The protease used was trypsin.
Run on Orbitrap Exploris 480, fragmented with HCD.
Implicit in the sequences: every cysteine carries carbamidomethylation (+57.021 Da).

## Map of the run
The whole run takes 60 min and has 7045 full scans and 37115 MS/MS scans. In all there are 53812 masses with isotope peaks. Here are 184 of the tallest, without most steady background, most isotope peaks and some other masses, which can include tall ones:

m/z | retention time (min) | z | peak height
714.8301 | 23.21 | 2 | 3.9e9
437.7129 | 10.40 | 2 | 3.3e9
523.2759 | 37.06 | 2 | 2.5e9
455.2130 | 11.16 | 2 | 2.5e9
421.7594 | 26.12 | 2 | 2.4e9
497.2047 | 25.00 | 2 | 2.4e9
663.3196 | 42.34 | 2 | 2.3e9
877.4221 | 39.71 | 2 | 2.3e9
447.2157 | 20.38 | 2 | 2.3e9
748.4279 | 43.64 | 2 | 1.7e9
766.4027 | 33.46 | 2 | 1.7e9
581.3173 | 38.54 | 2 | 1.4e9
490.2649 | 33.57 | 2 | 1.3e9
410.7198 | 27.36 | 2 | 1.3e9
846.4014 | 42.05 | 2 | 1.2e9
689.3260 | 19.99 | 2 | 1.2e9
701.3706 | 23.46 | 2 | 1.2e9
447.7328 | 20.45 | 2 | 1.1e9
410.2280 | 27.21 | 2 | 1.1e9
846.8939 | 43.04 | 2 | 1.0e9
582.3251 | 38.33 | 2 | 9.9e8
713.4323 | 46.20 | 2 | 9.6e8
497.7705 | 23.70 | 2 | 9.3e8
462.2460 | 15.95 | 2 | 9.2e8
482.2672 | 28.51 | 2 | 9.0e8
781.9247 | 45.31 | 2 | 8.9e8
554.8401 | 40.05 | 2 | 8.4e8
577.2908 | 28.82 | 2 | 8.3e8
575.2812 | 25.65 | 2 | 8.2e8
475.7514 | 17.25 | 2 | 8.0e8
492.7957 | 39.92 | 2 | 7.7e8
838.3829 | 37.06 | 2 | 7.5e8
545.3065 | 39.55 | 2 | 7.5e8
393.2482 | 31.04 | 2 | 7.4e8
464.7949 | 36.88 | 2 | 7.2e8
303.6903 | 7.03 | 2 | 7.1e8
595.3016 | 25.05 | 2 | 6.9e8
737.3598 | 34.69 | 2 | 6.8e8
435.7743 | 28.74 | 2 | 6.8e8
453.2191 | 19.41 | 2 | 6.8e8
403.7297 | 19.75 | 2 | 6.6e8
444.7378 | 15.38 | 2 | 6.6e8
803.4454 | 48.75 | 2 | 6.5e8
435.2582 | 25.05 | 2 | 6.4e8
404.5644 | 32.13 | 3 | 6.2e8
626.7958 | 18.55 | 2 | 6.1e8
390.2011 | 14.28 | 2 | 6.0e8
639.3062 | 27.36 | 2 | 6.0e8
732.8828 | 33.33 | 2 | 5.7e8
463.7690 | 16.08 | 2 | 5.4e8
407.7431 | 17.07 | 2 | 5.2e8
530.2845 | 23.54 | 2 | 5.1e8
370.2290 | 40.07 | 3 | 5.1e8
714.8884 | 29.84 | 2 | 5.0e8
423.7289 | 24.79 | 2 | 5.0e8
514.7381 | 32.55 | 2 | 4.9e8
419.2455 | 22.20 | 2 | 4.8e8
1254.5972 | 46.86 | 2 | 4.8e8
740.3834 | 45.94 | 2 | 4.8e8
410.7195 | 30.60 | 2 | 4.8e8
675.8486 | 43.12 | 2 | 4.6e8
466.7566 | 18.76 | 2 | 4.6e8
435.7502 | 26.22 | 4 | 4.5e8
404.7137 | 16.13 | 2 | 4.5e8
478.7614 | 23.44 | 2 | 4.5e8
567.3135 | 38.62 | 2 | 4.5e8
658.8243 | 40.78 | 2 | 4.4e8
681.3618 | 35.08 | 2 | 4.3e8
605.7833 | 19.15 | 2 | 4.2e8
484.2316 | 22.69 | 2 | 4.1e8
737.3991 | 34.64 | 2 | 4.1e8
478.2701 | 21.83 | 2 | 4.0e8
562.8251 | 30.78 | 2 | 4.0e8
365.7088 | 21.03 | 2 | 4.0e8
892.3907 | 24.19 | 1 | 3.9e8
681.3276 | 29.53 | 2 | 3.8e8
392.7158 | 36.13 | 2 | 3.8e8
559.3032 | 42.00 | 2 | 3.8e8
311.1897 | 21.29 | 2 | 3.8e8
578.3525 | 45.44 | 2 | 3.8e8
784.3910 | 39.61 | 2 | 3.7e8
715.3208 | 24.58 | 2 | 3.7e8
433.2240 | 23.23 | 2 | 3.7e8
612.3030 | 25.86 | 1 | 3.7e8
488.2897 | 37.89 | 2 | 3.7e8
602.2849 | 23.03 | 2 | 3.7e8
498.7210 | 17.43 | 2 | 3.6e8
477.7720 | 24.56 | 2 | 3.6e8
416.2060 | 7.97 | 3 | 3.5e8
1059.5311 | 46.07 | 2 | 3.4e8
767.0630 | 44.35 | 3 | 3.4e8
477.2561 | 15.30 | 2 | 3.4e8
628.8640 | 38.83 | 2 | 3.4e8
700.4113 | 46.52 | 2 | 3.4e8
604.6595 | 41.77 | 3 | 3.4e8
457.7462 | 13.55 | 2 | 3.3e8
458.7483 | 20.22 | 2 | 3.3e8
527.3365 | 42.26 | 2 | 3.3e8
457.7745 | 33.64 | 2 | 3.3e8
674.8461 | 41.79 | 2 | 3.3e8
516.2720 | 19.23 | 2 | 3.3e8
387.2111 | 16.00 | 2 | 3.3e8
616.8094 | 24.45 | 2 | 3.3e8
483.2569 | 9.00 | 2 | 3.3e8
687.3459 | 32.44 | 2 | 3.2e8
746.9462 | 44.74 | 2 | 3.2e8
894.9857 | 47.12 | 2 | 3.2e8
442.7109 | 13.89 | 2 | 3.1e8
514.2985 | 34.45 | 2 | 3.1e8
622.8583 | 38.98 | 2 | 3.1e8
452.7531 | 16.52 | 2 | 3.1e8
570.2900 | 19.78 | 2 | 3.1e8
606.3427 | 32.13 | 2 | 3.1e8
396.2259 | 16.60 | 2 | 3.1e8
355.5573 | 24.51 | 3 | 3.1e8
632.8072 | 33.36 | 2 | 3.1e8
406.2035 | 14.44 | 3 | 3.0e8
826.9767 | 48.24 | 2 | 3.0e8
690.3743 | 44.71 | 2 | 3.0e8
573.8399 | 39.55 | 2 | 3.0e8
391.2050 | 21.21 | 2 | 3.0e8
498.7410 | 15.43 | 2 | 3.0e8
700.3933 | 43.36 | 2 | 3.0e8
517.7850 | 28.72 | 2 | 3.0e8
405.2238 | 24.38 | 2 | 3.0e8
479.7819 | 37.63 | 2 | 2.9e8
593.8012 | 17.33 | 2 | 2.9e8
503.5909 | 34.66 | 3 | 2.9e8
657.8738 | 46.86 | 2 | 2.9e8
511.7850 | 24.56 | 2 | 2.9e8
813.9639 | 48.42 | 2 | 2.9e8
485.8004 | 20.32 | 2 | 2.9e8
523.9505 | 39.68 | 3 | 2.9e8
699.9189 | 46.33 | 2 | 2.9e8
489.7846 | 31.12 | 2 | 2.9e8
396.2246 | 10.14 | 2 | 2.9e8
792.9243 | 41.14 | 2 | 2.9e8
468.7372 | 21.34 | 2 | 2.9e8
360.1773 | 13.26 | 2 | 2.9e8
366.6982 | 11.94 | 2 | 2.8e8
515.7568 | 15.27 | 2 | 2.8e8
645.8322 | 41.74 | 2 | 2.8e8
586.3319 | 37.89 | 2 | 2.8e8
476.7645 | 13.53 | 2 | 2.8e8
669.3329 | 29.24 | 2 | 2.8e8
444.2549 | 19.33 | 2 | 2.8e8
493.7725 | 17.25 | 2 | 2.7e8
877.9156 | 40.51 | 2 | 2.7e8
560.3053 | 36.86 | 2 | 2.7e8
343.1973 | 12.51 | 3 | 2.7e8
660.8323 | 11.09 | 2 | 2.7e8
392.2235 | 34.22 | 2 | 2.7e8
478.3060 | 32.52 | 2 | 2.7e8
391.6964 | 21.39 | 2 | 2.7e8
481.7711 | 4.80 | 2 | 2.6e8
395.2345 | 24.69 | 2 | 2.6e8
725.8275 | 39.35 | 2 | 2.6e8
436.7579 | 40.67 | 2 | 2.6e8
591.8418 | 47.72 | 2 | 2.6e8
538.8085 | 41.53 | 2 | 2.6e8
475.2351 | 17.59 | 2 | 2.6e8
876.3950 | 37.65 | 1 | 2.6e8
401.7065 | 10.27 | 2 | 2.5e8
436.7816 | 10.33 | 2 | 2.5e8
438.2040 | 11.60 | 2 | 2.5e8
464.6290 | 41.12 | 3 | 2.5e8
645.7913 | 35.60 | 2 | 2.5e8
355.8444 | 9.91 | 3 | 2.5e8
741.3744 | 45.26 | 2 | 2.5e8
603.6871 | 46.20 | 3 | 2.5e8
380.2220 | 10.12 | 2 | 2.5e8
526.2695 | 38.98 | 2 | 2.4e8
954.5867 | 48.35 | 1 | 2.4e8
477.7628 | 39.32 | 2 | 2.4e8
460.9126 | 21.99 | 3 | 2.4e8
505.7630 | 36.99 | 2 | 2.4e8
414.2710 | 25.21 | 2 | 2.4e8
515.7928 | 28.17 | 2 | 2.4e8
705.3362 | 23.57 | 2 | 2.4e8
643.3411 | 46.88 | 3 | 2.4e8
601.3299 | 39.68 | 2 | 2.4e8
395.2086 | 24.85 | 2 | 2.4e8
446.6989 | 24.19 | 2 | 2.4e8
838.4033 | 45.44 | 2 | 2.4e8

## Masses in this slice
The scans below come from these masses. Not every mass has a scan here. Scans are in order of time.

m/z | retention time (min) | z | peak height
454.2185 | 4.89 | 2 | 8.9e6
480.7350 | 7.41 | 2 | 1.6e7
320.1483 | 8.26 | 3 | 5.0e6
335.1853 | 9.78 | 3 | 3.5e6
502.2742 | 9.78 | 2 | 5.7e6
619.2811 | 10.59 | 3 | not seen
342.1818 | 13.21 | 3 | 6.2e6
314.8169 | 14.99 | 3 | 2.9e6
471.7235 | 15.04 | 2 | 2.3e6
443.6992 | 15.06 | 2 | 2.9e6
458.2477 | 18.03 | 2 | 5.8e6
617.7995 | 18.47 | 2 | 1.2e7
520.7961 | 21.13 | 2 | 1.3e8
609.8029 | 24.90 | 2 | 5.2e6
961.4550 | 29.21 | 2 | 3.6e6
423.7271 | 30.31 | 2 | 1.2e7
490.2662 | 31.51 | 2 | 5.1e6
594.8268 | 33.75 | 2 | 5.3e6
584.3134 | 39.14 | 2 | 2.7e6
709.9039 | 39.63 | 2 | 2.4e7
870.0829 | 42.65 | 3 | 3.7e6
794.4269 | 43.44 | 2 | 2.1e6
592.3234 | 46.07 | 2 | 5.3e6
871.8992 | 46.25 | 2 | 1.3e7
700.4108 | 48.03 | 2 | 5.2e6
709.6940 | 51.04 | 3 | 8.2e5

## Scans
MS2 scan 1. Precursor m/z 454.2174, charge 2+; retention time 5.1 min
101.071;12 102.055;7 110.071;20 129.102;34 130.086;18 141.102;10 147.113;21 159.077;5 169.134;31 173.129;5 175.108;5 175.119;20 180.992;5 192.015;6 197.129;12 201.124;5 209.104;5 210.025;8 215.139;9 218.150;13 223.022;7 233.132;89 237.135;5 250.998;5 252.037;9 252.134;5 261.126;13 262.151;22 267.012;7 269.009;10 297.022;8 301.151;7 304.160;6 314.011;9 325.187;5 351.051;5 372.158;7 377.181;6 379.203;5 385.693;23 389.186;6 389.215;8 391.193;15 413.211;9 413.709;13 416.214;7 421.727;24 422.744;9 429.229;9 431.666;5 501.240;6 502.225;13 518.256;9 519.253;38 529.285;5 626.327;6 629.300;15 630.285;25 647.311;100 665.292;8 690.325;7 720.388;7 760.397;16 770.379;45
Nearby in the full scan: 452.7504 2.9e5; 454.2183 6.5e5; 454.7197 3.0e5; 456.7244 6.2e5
Putative peptide: M(ox)IQQESR, 99%
Peak assignments: 175.12 [y1], 262.15 [y2], 391.19 [y3], 519.25 [y4], 647.31 [y5], 760.40 [y6], 261.13 [b2], 389.19 [b3], 501.24 [y4-H2O], 502.23 [y4-NH3], 629.30 [y5-H2O], 630.29 [y5-NH3], 197.13 [b2-CH4SO], 325.19 [b3-CH4SO], 372.16 [b3-NH3], 233.13 [a2], 101.07 [imm Q], 102.06 [imm E]

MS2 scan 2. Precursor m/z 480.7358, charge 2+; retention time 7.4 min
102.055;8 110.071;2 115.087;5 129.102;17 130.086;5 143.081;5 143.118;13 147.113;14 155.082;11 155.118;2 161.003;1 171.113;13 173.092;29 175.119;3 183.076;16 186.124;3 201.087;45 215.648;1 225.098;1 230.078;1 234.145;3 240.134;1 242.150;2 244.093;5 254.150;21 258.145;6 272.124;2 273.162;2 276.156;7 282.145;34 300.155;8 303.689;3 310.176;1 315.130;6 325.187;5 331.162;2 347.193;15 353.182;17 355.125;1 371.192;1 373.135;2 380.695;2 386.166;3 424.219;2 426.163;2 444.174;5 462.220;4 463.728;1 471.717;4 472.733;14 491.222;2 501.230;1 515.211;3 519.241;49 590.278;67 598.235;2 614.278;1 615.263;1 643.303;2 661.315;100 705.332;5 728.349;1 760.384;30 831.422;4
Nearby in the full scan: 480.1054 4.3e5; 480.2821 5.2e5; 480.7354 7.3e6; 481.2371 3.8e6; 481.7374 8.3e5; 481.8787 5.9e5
Putative peptide: EAVAAGDAEK, 99%
Peak assignments: 147.11 [y1], 276.16 [y2], 347.19 [y3], 462.22 [y4], 519.24 [y5], 590.28 [y6], 661.32 [y7], 331.16 [y7++], 760.38 [y8], 380.70 [y8++], 831.42 [y9], 201.09 [b2], 300.16 [b3], 371.19 [b4], 614.28 [b7], 129.10 [y1-H2O], 130.09 [y1-NH3], 258.15 [y2-H2O], 501.23 [y5-H2O], 643.30 [y7-H2O], 183.08 [b2-H2O], 282.15 [b3-H2O], 353.18 [b4-H2O], 424.22 [b5-H2O], 102.06 [a1], 173.09 [a2], 115.09 [internal AA-CO], 143.08 [internal AA], 143.12 [internal AV-CO], 171.11 [internal AV], 242.15 [internal AVA], 244.09 [internal AGD], 315.13 [internal AAGD], 373.14 [internal GDAE]

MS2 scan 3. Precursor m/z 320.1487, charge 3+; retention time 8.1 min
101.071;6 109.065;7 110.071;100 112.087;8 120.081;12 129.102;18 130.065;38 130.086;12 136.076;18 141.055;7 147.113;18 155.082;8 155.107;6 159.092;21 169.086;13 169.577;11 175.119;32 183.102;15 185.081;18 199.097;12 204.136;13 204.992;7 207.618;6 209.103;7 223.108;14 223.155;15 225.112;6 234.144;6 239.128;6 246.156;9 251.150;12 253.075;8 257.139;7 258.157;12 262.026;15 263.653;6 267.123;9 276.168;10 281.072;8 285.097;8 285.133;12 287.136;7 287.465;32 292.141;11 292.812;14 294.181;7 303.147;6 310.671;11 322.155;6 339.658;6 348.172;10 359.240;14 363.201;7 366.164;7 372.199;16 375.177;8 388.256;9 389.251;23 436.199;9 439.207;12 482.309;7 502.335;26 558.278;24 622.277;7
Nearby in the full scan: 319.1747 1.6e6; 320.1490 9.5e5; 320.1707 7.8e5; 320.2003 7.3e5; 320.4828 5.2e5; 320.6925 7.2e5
Putative peptide: QAHWNM(ox)R, 90%
Peak assignments: 175.12 [y1], 322.16 [y2], 436.20 [y3], 622.28 [y4], 169.09 [b3++], 258.16 [y2-CH4SO], 372.20 [y3-CH4SO], 558.28 [y4-CH4SO], 101.07 [a1], 110.07 [imm H], 112.09 [imm R-NH3], 159.09 [imm W]

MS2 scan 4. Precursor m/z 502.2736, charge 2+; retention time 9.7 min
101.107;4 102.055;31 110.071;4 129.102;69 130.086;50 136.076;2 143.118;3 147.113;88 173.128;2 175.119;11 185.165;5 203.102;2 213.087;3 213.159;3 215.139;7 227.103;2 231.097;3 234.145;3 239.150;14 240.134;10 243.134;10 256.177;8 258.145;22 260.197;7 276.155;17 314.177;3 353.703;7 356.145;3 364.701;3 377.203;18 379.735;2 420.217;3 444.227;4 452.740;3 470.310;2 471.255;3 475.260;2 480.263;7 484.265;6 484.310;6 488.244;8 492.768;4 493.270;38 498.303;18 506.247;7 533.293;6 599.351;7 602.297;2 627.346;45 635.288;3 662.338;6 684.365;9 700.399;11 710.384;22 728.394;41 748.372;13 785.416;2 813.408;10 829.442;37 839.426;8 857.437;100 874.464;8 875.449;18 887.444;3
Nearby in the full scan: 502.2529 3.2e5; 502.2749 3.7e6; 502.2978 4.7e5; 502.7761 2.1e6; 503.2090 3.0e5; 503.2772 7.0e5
Putative peptide: VRIEETEK, 99%
Peak assignments: 147.11 [y1], 276.16 [y2], 377.20 [y3], 506.25 [y4], 635.29 [y5], 748.37 [y6], 452.74 [y7++], 256.18 [b2], 498.30 [b4], 627.35 [b5], 314.18 [b5++], 728.39 [b6], 364.70 [b6++], 857.44 [b7], 129.10 [y1-H2O], 130.09 [y1-NH3], 258.15 [y2-H2O], 887.44 [y7-NH3], 444.23 [y7-NH3++], 239.15 [b2-NH3], 710.38 [b6-H2O], 839.43 [b7-H2O], 420.22 [b7-H2O++], 470.31 [a4], 599.35 [a5], 700.40 [a6], 829.44 [a7], 493.27 [prec-H2O++], 203.10 [internal ET-CO], 213.09 [internal ET-H2O], 215.14 [internal IE-CO], 231.10 [internal ET], 243.13 [internal IE], 101.11 [imm K], 102.06 [imm E]

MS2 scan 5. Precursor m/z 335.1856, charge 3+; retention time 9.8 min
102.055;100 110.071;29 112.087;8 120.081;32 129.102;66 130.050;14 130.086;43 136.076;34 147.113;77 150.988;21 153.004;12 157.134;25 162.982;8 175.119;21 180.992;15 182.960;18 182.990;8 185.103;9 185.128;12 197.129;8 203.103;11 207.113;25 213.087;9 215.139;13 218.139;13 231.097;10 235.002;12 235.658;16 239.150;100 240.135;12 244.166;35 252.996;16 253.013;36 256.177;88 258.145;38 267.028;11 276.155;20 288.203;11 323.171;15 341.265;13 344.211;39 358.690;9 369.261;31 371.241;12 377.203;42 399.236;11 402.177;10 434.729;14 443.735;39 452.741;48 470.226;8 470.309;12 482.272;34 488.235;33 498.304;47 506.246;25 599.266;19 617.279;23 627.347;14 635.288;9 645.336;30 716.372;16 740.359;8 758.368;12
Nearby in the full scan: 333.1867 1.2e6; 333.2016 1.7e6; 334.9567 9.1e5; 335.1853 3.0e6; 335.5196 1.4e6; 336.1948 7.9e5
The same neutral mass as scan 4, at another charge and at about the same time. Recurring here: that scan's b4, b5, y1, y2, y3, y4, y5 and y7++.
Putative peptide: VRIEETEK, 99%
Peak assignments: 147.11 [y1], 276.16 [y2], 377.20 [y3], 506.25 [y4], 635.29 [y5], 452.74 [y7++], 256.18 [b2], 369.26 [b3], 498.30 [b4], 627.35 [b5], 129.10 [y1-H2O], 130.09 [y1-NH3], 258.15 [y2-H2O], 488.24 [y4-H2O], 617.28 [y5-H2O], 443.74 [y7-H2O++], 239.15 [b2-NH3], 120.08 [b2-NH3++], 341.27 [a3], 470.31 [a4], 203.10 [internal ET-CO], 213.09 [internal ET-H2O], 231.10 [internal ET], 399.24 [internal RIE], 102.06 [imm E], 112.09 [imm R-NH3]

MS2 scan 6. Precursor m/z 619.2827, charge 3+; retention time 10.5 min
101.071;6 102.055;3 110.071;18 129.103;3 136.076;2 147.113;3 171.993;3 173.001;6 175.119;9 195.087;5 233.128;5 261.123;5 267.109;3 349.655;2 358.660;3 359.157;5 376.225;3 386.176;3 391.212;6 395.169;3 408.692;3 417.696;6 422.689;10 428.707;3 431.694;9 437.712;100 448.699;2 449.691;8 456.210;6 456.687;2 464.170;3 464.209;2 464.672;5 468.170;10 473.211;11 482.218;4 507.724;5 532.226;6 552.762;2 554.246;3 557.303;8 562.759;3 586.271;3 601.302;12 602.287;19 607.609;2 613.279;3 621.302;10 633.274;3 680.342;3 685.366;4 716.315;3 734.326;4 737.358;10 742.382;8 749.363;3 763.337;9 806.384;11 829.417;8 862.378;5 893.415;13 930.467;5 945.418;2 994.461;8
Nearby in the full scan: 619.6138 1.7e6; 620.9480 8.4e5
Putative peptide: (ac)-SHQHTTQTSGQGM(ox)LER, 99%
Peak assignments: 175.12 [y1], 621.30 [y5], 749.36 [y6], 806.38 [y7], 893.42 [y8], 994.46 [y9], 267.11 [b2], 395.17 [b3], 532.23 [b4], 633.27 [b5], 734.33 [b6], 862.38 [b7], 431.69 [b7++], 482.22 [b8++], 554.25 [b10++], 557.30 [y5-CH4SO], 685.37 [y6-CH4SO], 742.38 [y7-CH4SO], 829.42 [y8-CH4SO], 930.47 [y9-CH4SO], 552.76 [y10-H2O++], 716.32 [b6-H2O], 358.66 [b6-H2O++], 422.69 [b7-H2O++], 945.42 [b8-H2O], 473.21 [b8-H2O++], 102.06 [a1], 613.28 [prec-H2O+++], 101.07 [imm Q], 110.07 [imm H]

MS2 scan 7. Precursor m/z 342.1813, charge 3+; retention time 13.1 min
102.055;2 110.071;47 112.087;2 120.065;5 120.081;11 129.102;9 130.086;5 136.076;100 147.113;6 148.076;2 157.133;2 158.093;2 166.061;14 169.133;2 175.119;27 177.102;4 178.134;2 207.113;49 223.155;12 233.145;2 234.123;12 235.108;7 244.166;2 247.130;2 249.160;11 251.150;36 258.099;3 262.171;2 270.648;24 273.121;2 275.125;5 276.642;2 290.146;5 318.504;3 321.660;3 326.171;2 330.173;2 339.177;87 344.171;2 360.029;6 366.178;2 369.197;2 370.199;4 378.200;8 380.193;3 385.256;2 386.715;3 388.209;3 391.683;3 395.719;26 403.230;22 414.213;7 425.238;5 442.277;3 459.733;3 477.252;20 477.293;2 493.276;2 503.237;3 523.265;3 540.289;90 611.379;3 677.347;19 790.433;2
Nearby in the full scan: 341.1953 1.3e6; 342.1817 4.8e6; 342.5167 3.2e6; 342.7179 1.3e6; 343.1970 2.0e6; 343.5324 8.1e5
Putative peptide: AYLHHLDR, 99%
Peak assignments: 175.12 [y1], 290.15 [y2], 403.23 [y3], 540.29 [y4], 270.65 [y4++], 677.35 [y5], 339.18 [y5++], 790.43 [y6], 395.72 [y6++], 477.25 [y7++], 318.50 [y7+++], 235.11 [b2], 158.09 [y1-NH3], 273.12 [y2-NH3], 523.27 [y4-NH3], 330.17 [y5-H2O++], 386.72 [y6-H2O++], 234.12 [b4-H2O++], 207.11 [a2], 223.16 [internal LH-CO], 247.13 [internal HH-CO], 251.15 [internal LH], 275.13 [internal HH], 366.18 [internal HLD], 388.21 [internal LHH], 414.21 [internal YLH], 503.24 [internal HHLD], 110.07 [imm H], 112.09 [imm R-NH3], 136.08 [imm Y]

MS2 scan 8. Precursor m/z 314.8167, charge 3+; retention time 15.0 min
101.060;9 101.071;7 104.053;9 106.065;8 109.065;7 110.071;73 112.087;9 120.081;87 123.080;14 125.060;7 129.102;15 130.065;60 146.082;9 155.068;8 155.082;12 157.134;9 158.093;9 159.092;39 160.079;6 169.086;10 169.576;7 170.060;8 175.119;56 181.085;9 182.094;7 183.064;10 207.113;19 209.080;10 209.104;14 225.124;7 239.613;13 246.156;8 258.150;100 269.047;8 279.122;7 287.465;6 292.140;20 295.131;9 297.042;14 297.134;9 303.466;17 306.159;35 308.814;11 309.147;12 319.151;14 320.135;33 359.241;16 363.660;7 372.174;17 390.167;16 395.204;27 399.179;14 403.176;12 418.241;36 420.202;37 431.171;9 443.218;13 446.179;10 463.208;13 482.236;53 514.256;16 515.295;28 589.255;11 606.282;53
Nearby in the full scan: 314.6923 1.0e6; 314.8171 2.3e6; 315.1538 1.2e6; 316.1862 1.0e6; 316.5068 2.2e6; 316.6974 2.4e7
Against scan 3, this peptide measures about 16.00 Da lighter. Shared peaks include that scan's b3++ and y1. Shifted by that mass: scan 3's y2 to 306.16, y3 to 420.20, y4 to 606.28.
Putative peptide: QAHWNMR, 99%
Peak assignments: 175.12 [y1], 306.16 [y2], 420.20 [y3], 606.28 [y4], 372.17 [y5++], 169.09 [b3++], 158.09 [y1-NH3], 403.18 [y3-NH3], 589.26 [y4-NH3], 295.13 [y4-NH3++], 363.66 [y5-NH3++], 399.18 [y6-NH3++], 182.09 [b2-H2O], 320.14 [b3-NH3], 160.08 [b3-H2O++], 101.07 [a1], 308.81 [prec-H2O+++], 104.05 [imm M], 110.07 [imm H], 112.09 [imm R-NH3], 159.09 [imm W], 309.15 [prec-H2O+++ isotope]

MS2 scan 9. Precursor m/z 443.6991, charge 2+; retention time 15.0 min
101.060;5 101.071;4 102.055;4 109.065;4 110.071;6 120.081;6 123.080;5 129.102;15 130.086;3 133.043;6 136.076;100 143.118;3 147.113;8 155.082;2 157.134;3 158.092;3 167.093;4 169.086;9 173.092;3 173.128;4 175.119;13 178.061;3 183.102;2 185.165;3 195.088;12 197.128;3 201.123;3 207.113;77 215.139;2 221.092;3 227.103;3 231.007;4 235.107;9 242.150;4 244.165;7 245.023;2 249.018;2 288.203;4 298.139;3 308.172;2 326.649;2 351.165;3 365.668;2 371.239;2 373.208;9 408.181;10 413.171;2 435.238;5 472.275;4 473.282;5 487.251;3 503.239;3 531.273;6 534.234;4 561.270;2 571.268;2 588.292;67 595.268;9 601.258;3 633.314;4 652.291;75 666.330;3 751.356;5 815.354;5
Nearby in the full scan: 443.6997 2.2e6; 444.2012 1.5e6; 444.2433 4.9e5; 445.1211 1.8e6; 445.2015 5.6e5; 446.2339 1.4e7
Putative peptide: AYGCM(ox)LR, 99%
Peak assignments: 175.12 [y1], 288.20 [y2], 435.24 [y3], 595.27 [y4], 298.14 [y4++], 652.29 [y5], 326.65 [y5++], 815.35 [y6], 408.18 [y6++], 235.11 [b2], 158.09 [y1-NH3], 371.24 [y3-CH4SO], 531.27 [y4-CH4SO], 588.29 [y5-CH4SO], 751.36 [y6-CH4SO], 207.11 [a2], 221.09 [internal YG], 133.04 [imm C(cam)], 136.08 [imm Y]

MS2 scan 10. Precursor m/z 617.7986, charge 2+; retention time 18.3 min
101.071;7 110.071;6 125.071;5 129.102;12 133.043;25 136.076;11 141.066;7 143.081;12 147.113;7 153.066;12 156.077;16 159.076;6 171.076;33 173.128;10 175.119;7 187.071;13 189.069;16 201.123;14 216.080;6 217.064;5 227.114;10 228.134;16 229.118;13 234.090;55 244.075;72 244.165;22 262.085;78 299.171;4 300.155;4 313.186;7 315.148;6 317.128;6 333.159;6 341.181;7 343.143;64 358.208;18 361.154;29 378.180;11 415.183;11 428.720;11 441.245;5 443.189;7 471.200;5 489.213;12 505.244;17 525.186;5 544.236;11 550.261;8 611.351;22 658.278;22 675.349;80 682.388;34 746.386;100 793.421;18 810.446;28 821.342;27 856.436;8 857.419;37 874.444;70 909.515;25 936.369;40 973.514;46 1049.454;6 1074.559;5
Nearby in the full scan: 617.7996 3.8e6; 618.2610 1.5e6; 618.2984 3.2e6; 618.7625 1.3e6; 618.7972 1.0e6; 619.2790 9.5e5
Putative peptide: CTVQAGLM(ox)NPK, 99%
Peak assignments: 147.11 [y1], 244.17 [y2], 358.21 [y3], 505.24 [y4], 675.35 [y6], 746.39 [y7], 874.44 [y8], 973.51 [y9], 1074.56 [y10], 262.09 [b2], 361.15 [b3], 489.21 [b4], 129.10 [y1-H2O], 341.18 [y3-NH3], 441.25 [y4-CH4SO], 611.35 [y6-CH4SO], 682.39 [y7-CH4SO], 810.45 [y8-CH4SO], 857.42 [y8-NH3], 909.52 [y9-CH4SO], 244.08 [b2-H2O], 343.14 [b3-H2O], 471.20 [b4-H2O], 133.04 [a1], 234.09 [a2], 333.16 [a3], 173.13 [internal TV-CO], 201.12 [internal TV], 228.13 [internal VQ], 299.17 [internal VQA], 101.07 [imm Q]

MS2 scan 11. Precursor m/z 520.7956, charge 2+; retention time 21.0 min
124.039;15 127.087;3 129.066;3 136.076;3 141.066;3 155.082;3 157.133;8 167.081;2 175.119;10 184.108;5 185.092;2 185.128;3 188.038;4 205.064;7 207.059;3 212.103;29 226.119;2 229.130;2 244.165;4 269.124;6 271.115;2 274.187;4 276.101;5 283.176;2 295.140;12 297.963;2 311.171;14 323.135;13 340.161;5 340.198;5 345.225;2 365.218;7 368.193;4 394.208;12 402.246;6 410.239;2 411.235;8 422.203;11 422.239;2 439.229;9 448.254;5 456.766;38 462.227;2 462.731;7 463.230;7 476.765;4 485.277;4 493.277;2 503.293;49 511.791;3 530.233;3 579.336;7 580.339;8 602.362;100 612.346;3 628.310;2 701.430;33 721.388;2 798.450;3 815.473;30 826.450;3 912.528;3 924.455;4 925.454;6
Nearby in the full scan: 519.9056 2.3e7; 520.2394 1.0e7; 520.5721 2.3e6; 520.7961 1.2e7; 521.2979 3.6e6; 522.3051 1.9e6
Putative peptide: not identified

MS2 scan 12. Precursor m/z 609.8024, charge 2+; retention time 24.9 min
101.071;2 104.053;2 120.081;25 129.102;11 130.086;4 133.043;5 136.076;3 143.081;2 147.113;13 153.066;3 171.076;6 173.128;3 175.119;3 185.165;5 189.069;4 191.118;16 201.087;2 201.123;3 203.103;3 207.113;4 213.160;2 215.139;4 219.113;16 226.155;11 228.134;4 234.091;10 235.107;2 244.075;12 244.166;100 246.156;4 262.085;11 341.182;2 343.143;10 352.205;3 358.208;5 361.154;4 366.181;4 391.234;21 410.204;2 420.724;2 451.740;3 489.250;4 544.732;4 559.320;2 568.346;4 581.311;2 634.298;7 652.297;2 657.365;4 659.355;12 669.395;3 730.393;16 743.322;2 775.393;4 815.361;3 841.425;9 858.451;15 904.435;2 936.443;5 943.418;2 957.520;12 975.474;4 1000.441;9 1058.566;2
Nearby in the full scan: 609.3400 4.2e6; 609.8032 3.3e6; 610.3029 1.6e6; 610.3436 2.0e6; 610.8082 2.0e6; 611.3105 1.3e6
Compared with scan 10, this peptide measures about 15.99 Da lighter. Shared peaks include that scan's b2, b3, y1, y2 and y3. Shifted by that mass: that scan's y4 to 489.25, y6 to 659.36, y7 to 730.39, y8 to 858.45, y9 to 957.52.
Putative peptide: CTVQAGLMNPK, 99%
Peak assignments: 147.11 [y1], 244.17 [y2], 358.21 [y3], 489.25 [y4], 659.36 [y6], 730.39 [y7], 858.45 [y8], 957.52 [y9], 1058.57 [y10], 262.09 [b2], 361.15 [b3], 129.10 [y1-H2O], 130.09 [y1-NH3], 226.16 [y2-H2O], 341.18 [y3-NH3], 841.43 [y8-NH3], 244.08 [b2-H2O], 343.14 [b3-H2O], 133.04 [a1], 234.09 [a2], 173.13 [internal TV-CO], 201.12 [internal TV], 228.13 [internal VQ], 101.07 [imm Q], 104.05 [imm M]
Apparently also in the isolation window: AFGGAYDVM(ox)GSK, 2+, precursor 609.78. Ions: 219.11 [b2], 652.30 [y6], 815.36 [y7], 943.42 [y9], 1000.44 [y10]

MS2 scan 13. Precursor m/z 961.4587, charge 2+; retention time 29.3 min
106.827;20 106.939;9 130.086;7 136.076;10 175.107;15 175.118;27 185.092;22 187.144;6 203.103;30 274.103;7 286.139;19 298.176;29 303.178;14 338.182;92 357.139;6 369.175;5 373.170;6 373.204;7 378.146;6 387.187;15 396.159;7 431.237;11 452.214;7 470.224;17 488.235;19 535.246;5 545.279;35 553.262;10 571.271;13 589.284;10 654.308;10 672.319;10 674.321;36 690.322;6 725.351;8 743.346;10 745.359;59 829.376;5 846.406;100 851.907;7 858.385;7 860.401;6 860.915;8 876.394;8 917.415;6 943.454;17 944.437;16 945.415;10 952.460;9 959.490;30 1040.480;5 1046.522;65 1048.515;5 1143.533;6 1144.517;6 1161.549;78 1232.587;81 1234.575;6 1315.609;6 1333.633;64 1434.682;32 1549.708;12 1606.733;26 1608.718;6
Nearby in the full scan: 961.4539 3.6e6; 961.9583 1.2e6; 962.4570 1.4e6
Putative peptide: TTLGDTTADSLTAENQQR, 99%
Peak assignments: 175.12 [y1], 303.18 [y2], 431.24 [y3], 545.28 [y4], 674.32 [y5], 745.36 [y6], 846.41 [y7], 959.49 [y8], 1046.52 [y9], 1161.55 [y10], 1232.59 [y11], 1333.63 [y12], 1434.68 [y13], 1549.71 [y14], 1606.73 [y15], 203.10 [b2], 373.20 [b4], 488.24 [b5], 589.28 [b6], 876.39 [b9], 829.38 [y7-NH3], 1143.53 [y10-H2O], 1144.52 [y10-NH3], 185.09 [b2-H2O], 298.18 [b3-H2O], 470.22 [b5-H2O], 571.27 [b6-H2O], 672.32 [b7-H2O], 858.39 [b9-H2O], 945.42 [b10-H2O], 175.11 [a2], 952.46 [prec-H2O++], 274.10 [internal GDT], 286.14 [internal LGD], 387.19 [internal TLGD]

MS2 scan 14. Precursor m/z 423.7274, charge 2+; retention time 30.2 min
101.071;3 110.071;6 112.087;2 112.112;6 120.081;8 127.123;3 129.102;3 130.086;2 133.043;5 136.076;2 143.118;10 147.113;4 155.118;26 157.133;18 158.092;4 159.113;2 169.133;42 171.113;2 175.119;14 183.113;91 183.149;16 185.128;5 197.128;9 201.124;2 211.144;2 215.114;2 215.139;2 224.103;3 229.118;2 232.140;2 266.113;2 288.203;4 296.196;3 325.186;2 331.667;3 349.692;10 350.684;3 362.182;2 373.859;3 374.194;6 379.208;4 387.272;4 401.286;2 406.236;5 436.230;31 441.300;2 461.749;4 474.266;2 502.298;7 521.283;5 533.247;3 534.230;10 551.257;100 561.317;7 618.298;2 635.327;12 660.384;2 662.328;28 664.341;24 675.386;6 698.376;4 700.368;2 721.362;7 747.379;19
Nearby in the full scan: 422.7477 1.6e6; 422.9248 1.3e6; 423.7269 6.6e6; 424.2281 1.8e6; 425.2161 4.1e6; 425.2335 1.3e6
Putative peptide: ALCDVLR, 90%
Peak assignments: 175.12 [y1], 288.20 [y2], 387.27 [y3], 502.30 [y4], 662.33 [y5], 331.67 [y5++], 185.13 [b2], 158.09 [y1-NH3], 379.21 [y6-H2O++], 157.13 [a2], 112.09 [imm R-NH3], 133.04 [imm C(cam)]

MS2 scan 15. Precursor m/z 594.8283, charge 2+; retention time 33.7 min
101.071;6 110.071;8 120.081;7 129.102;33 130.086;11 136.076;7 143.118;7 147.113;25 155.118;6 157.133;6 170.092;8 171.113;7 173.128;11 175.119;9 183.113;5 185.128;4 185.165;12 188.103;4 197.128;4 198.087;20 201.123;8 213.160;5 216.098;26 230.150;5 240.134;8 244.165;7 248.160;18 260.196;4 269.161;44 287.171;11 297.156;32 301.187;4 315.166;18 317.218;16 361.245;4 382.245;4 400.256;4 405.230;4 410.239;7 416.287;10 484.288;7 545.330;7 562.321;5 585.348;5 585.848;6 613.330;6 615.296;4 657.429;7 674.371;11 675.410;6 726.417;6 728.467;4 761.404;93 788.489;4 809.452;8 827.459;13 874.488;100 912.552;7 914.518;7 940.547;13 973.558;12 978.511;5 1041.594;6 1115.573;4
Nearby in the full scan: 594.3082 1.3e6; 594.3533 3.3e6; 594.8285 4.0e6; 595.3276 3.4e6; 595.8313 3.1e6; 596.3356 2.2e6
Putative peptide: GGTVISEEVGLK, 99%
Peak assignments: 147.11 [y1], 260.20 [y2], 317.22 [y3], 416.29 [y4], 545.33 [y5], 674.37 [y6], 761.40 [y7], 874.49 [y8], 973.56 [y9], 216.10 [b3], 315.17 [b4], 129.10 [y1-H2O], 130.09 [y1-NH3], 198.09 [b3-H2O], 297.16 [b4-H2O], 410.24 [b5-H2O], 188.10 [a3], 287.17 [a4], 143.12 [internal GL-CO], 171.11 [internal GL], 173.13 [internal TV-CO], 183.11 [internal TV-H2O], 185.17 [internal VI-CO], 201.12 [internal TV], 213.16 [internal VI]

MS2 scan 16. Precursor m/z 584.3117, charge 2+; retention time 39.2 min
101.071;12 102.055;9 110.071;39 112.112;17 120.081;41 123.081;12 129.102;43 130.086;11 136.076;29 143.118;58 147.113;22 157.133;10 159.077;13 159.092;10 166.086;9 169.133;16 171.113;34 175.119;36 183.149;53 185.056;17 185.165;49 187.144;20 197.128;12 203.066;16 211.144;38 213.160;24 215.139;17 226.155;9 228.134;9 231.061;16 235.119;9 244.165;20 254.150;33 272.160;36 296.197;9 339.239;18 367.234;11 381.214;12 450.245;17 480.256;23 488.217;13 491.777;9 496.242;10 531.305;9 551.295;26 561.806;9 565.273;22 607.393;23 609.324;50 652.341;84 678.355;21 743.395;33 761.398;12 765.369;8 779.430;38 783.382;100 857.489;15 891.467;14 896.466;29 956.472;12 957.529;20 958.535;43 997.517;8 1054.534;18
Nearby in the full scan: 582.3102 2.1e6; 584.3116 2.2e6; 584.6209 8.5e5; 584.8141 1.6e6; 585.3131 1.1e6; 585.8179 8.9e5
Putative peptide: LGTLMTAGTFR, 99%
Peak assignments: 175.12 [y1], 480.26 [y4], 551.30 [y5], 652.34 [y6], 783.38 [y7], 896.47 [y8], 997.52 [y9], 1054.53 [y10], 171.11 [b2], 272.16 [b3], 765.37 [y7-H2O], 254.15 [b3-H2O], 367.23 [b4-H2O], 143.12 [a2], 244.17 [a3], 120.08 [imm F]

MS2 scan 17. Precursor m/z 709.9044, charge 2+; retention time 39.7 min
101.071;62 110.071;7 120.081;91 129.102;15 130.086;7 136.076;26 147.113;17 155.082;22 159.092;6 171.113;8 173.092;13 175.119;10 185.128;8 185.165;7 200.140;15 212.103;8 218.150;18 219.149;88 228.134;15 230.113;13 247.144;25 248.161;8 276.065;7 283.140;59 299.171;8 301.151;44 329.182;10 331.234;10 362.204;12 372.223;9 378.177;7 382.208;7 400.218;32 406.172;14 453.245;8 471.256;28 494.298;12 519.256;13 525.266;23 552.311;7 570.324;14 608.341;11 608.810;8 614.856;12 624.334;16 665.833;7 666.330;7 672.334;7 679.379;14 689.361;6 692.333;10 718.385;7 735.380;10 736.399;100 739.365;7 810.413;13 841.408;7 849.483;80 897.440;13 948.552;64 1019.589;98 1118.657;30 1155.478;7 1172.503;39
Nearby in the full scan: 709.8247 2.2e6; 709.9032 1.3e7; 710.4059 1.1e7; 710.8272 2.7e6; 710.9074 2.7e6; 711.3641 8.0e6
Putative peptide: ATQVAVLGANYIAK, 99%
Peak assignments: 147.11 [y1], 218.15 [y2], 331.23 [y3], 494.30 [y4], 608.34 [y5], 679.38 [y6], 736.40 [y7], 849.48 [y8], 948.55 [y9], 1019.59 [y10], 1118.66 [y11], 173.09 [b2], 301.15 [b3], 400.22 [b4], 471.26 [b5], 570.32 [b6], 129.10 [y1-H2O], 130.09 [y1-NH3], 200.14 [y2-H2O], 155.08 [b2-H2O], 283.14 [b3-H2O], 382.21 [b4-H2O], 453.25 [b5-H2O], 552.31 [b6-H2O], 372.22 [a4], 171.11 [internal VA], 185.13 [internal IA], 212.10 [internal TQ-H2O], 228.13 [internal QV], 230.11 [internal TQ], 299.17 [internal QVA], 329.18 [internal TQV], 406.17 [internal GANY], 101.07 [imm Q], 136.08 [imm Y]

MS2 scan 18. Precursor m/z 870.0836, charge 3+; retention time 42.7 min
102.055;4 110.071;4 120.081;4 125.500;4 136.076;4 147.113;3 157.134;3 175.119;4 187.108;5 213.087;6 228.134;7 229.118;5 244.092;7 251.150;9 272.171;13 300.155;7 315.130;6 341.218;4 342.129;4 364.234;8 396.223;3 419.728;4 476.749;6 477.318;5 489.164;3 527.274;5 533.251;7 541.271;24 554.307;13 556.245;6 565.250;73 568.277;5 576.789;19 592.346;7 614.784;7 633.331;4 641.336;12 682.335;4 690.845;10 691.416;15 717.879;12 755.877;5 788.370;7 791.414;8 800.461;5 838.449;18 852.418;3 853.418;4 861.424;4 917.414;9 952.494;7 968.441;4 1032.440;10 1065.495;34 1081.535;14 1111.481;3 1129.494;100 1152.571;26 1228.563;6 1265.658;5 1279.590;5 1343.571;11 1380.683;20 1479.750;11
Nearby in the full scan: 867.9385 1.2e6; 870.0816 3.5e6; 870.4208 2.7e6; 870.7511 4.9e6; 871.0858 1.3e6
Putative peptide: LHILDVM(ox)NEAIDVPDEM(ox)SPNAPR, 99%
Peak assignments: 175.12 [y1], 272.17 [y2], 554.31 [y5], 641.34 [y6], 788.37 [y7], 917.41 [y8], 1032.44 [y9], 1129.49 [y10], 565.25 [y10++], 1228.56 [y11], 614.78 [y11++], 251.15 [b2], 364.23 [b3], 477.32 [b4], 592.35 [b5], 691.42 [b6], 838.45 [b7], 419.73 [b7++], 952.49 [b8], 476.75 [b8++], 1081.54 [b9], 541.27 [b9++], 1152.57 [b10], 576.79 [b10++], 1265.66 [b11], 633.33 [b11++], 1380.68 [b12], 690.85 [b12++], 1479.75 [b13], 853.42 [y8-CH4SO], 968.44 [y9-CH4SO], 1065.50 [y10-CH4SO], 1111.48 [y10-H2O], 533.25 [y10-CH4SO++], 556.25 [y10-H2O++], 1279.59 [y12-CH4SO], 568.28 [b10-NH3++], 682.34 [b12-NH3++], 213.09 [internal PD], 229.12 [internal LD], 244.09 [internal NE], 300.16 [internal AID], 315.13 [internal NEA], 342.13 [internal PDE], 489.16 [internal PDEM(ox)], 102.06 [imm E], 110.07 [imm H]

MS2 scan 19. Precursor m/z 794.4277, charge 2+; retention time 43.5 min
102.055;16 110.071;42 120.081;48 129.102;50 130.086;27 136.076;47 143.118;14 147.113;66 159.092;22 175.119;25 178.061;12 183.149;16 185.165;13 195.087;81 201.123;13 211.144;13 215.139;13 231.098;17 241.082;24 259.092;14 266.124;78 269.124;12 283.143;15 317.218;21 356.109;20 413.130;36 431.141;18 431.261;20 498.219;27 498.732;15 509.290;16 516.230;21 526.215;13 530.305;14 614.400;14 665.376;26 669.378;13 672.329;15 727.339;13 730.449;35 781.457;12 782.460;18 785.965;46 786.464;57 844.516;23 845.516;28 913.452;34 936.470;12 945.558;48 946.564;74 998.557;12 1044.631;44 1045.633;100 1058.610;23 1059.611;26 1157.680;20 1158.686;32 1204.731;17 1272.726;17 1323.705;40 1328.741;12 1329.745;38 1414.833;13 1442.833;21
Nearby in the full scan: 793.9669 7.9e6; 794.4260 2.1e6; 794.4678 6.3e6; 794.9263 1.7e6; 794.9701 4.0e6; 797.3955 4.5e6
Putative peptide: EEDGIVTGTVIEVVK, 90%
Peak assignments: 147.11 [y1], 844.52 [y8], 945.56 [y9], 1044.63 [y10], 1329.75 [y13], 665.38 [y13++], 259.09 [b2], 431.14 [b4], 129.10 [y1-H2O], 130.09 [y1-NH3], 241.08 [b2-H2O], 356.11 [b3-H2O], 413.13 [b4-H2O], 526.22 [b5-H2O], 102.06 [a1], 231.10 [a2]

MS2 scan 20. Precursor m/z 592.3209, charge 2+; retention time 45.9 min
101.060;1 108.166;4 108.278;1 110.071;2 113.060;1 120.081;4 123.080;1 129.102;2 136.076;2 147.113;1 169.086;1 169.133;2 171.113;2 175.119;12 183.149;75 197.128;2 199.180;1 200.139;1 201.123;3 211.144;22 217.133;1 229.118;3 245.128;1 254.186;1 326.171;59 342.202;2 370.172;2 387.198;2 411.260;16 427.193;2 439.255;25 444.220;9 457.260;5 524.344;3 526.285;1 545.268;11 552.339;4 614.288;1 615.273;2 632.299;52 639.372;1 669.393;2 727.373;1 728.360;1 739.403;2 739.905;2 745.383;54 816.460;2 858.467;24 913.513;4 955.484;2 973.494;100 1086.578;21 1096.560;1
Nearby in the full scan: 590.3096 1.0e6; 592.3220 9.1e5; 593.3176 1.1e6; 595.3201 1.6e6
Putative peptide: PIDIISTGPDR, 99%
Peak assignments: 175.12 [y1], 387.20 [y3], 444.22 [y4], 545.27 [y5], 632.30 [y6], 745.38 [y7], 858.47 [y8], 973.49 [y9], 1086.58 [y10], 211.14 [b2], 326.17 [b3], 439.26 [b4], 552.34 [b5], 639.37 [b6], 370.17 [y3-NH3], 427.19 [y4-NH3], 614.29 [y6-H2O], 615.27 [y6-NH3], 727.37 [y7-H2O], 728.36 [y7-NH3], 955.48 [y9-H2O], 183.15 [a2], 411.26 [a4], 524.34 [a5], 201.12 [internal IS], 229.12 [internal ID], 342.20 [internal IDI]

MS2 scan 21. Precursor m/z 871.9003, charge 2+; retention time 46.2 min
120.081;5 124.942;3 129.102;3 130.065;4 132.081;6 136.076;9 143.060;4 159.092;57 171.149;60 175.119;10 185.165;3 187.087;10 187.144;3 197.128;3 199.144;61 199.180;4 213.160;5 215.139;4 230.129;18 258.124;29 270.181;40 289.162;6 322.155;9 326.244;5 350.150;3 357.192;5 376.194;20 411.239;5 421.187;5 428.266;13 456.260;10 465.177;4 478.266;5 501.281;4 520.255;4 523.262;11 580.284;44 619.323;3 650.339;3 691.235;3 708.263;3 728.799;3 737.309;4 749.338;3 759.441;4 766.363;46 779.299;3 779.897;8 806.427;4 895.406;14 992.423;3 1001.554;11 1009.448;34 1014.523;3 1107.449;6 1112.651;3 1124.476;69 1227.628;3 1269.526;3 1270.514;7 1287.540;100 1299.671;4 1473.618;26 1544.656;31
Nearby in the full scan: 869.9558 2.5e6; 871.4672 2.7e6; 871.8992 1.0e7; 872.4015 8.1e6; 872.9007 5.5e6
Putative peptide: VVAWYDNEWGFSNR, 99%
Peak assignments: 175.12 [y1], 289.16 [y2], 376.19 [y3], 523.26 [y4], 580.28 [y5], 766.36 [y6], 895.41 [y7], 1009.45 [y8], 1124.48 [y9], 1287.54 [y10], 1473.62 [y11], 737.31 [y11++], 1544.66 [y12], 199.14 [b2], 270.18 [b3], 456.26 [b4], 619.32 [b5], 749.34 [y6-NH3], 992.42 [y8-NH3], 1107.45 [y9-NH3], 1269.53 [y10-H2O], 1270.51 [y10-NH3], 728.80 [y11-NH3++], 171.15 [a2], 428.27 [a4], 230.13 [internal AW-CO], 258.12 [internal AW], 322.16 [internal WY-CO], 350.15 [internal WY], 357.19 [internal VAW], 421.19 [internal AWY], 465.18 [internal WYD], 520.26 [internal VAWY], 120.08 [imm F], 136.08 [imm Y], 159.09 [imm W]

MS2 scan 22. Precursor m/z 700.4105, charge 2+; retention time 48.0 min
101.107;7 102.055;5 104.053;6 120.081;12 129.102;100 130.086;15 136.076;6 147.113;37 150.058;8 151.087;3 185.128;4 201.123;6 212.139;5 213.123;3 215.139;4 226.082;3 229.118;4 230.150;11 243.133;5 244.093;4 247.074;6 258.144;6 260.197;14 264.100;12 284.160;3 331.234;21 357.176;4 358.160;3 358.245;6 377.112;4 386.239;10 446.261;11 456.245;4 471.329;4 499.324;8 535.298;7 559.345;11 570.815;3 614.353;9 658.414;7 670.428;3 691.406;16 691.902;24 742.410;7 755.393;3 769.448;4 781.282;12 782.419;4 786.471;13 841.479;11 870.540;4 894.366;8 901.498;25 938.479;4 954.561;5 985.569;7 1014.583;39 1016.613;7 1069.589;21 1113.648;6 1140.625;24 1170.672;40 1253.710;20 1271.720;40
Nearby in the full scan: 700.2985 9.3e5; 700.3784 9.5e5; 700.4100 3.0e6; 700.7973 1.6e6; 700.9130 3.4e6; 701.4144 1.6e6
Putative peptide: KTGVLDQVLDALK, 99%
Peak assignments: 147.11 [y1], 260.20 [y2], 331.23 [y3], 446.26 [y4], 559.35 [y5], 658.41 [y6], 786.47 [y7], 901.50 [y8], 1014.58 [y9], 1113.65 [y10], 1170.67 [y11], 1271.72 [y12], 230.15 [b2], 386.24 [b4], 499.32 [b5], 614.35 [b6], 742.41 [b7], 841.48 [b8], 954.56 [b9], 1069.59 [b10], 535.30 [b10++], 1140.63 [b11], 570.82 [b11++], 1253.71 [b12], 129.10 [y1-H2O], 130.09 [y1-NH3], 769.45 [y7-NH3], 212.14 [b2-H2O], 213.12 [b2-NH3], 101.11 [a1], 358.25 [a4], 471.33 [a5], 691.41 [prec-H2O++], 691.90 [prec-NH3++], 185.13 [internal AL], 201.12 [internal LD-CO], 229.12 [internal LD], 244.09 [internal DQ], 258.14 [internal TGV], 357.18 [internal LDQ], 456.25 [internal VLDQ]

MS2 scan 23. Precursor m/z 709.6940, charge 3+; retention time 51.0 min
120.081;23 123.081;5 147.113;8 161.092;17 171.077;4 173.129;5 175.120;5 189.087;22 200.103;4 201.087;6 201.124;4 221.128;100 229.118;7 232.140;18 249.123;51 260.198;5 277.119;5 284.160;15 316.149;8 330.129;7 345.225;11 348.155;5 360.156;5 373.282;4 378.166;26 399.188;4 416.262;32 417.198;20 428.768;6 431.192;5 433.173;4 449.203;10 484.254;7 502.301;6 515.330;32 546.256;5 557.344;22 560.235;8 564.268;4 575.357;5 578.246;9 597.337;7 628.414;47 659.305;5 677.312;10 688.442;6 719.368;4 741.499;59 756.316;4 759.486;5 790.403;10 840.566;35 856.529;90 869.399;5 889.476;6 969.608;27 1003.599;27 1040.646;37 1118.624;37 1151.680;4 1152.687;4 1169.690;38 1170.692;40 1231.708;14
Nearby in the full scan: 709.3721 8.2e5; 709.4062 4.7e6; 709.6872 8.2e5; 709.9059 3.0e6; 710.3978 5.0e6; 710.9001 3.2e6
Putative peptide: NPETDAQLVAQAVAEQLSSR, 90%
Peak assignments: 175.12 [y1], 719.37 [y6], 790.40 [y7], 889.48 [y8], 756.32 [b7], 869.40 [b8]
Apparently also in the isolation window: TFEAEVLLVAIGR, 2+, precursor 709.41. Ions: 232.14 [y2], 249.12 [b2], 345.23 [y3], 378.17 [b3], 416.26 [y4], 449.20 [b4], 515.33 [y5], 578.25 [b5], 628.41 [y6], 677.31 [b6], 741.50 [y7], 840.57 [y8], 969.61 [y9], 1040.65 [y10], 1169.69 [y11]

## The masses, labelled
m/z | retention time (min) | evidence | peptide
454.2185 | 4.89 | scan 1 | M(ox)IQQESR
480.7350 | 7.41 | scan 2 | EAVAAGDAEK
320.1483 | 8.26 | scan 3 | QAHWNM(ox)R
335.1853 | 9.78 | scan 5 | VRIEETEK
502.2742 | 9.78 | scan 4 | VRIEETEK
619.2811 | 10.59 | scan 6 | (ac)-SHQHTTQTSGQGM(ox)LER
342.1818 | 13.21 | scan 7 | AYLHHLDR
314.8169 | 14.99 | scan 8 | QAHWNMR
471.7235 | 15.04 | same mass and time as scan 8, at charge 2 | QAHWNMR
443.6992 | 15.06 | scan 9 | AYGCM(ox)LR
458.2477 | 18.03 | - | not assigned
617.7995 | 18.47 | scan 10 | CTVQAGLM(ox)NPK
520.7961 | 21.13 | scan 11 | not assigned
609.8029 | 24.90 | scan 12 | CTVQAGLMNPK
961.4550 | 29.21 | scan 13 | TTLGDTTADSLTAENQQR
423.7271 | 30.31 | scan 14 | ALCDVLR
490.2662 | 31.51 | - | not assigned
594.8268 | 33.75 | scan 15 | GGTVISEEVGLK
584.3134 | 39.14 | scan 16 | LGTLMTAGTFR
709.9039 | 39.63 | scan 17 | ATQVAVLGANYIAK
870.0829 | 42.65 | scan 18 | LHILDVM(ox)NEAIDVPDEM(ox)SPNAPR
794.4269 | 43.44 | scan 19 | EEDGIVTGTVIEVVK
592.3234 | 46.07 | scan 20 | PIDIISTGPDR
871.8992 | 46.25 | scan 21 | VVAWYDNEWGFSNR
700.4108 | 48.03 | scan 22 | KTGVLDQVLDALK
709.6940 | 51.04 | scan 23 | NPETDAQLVAQAVAEQLSSR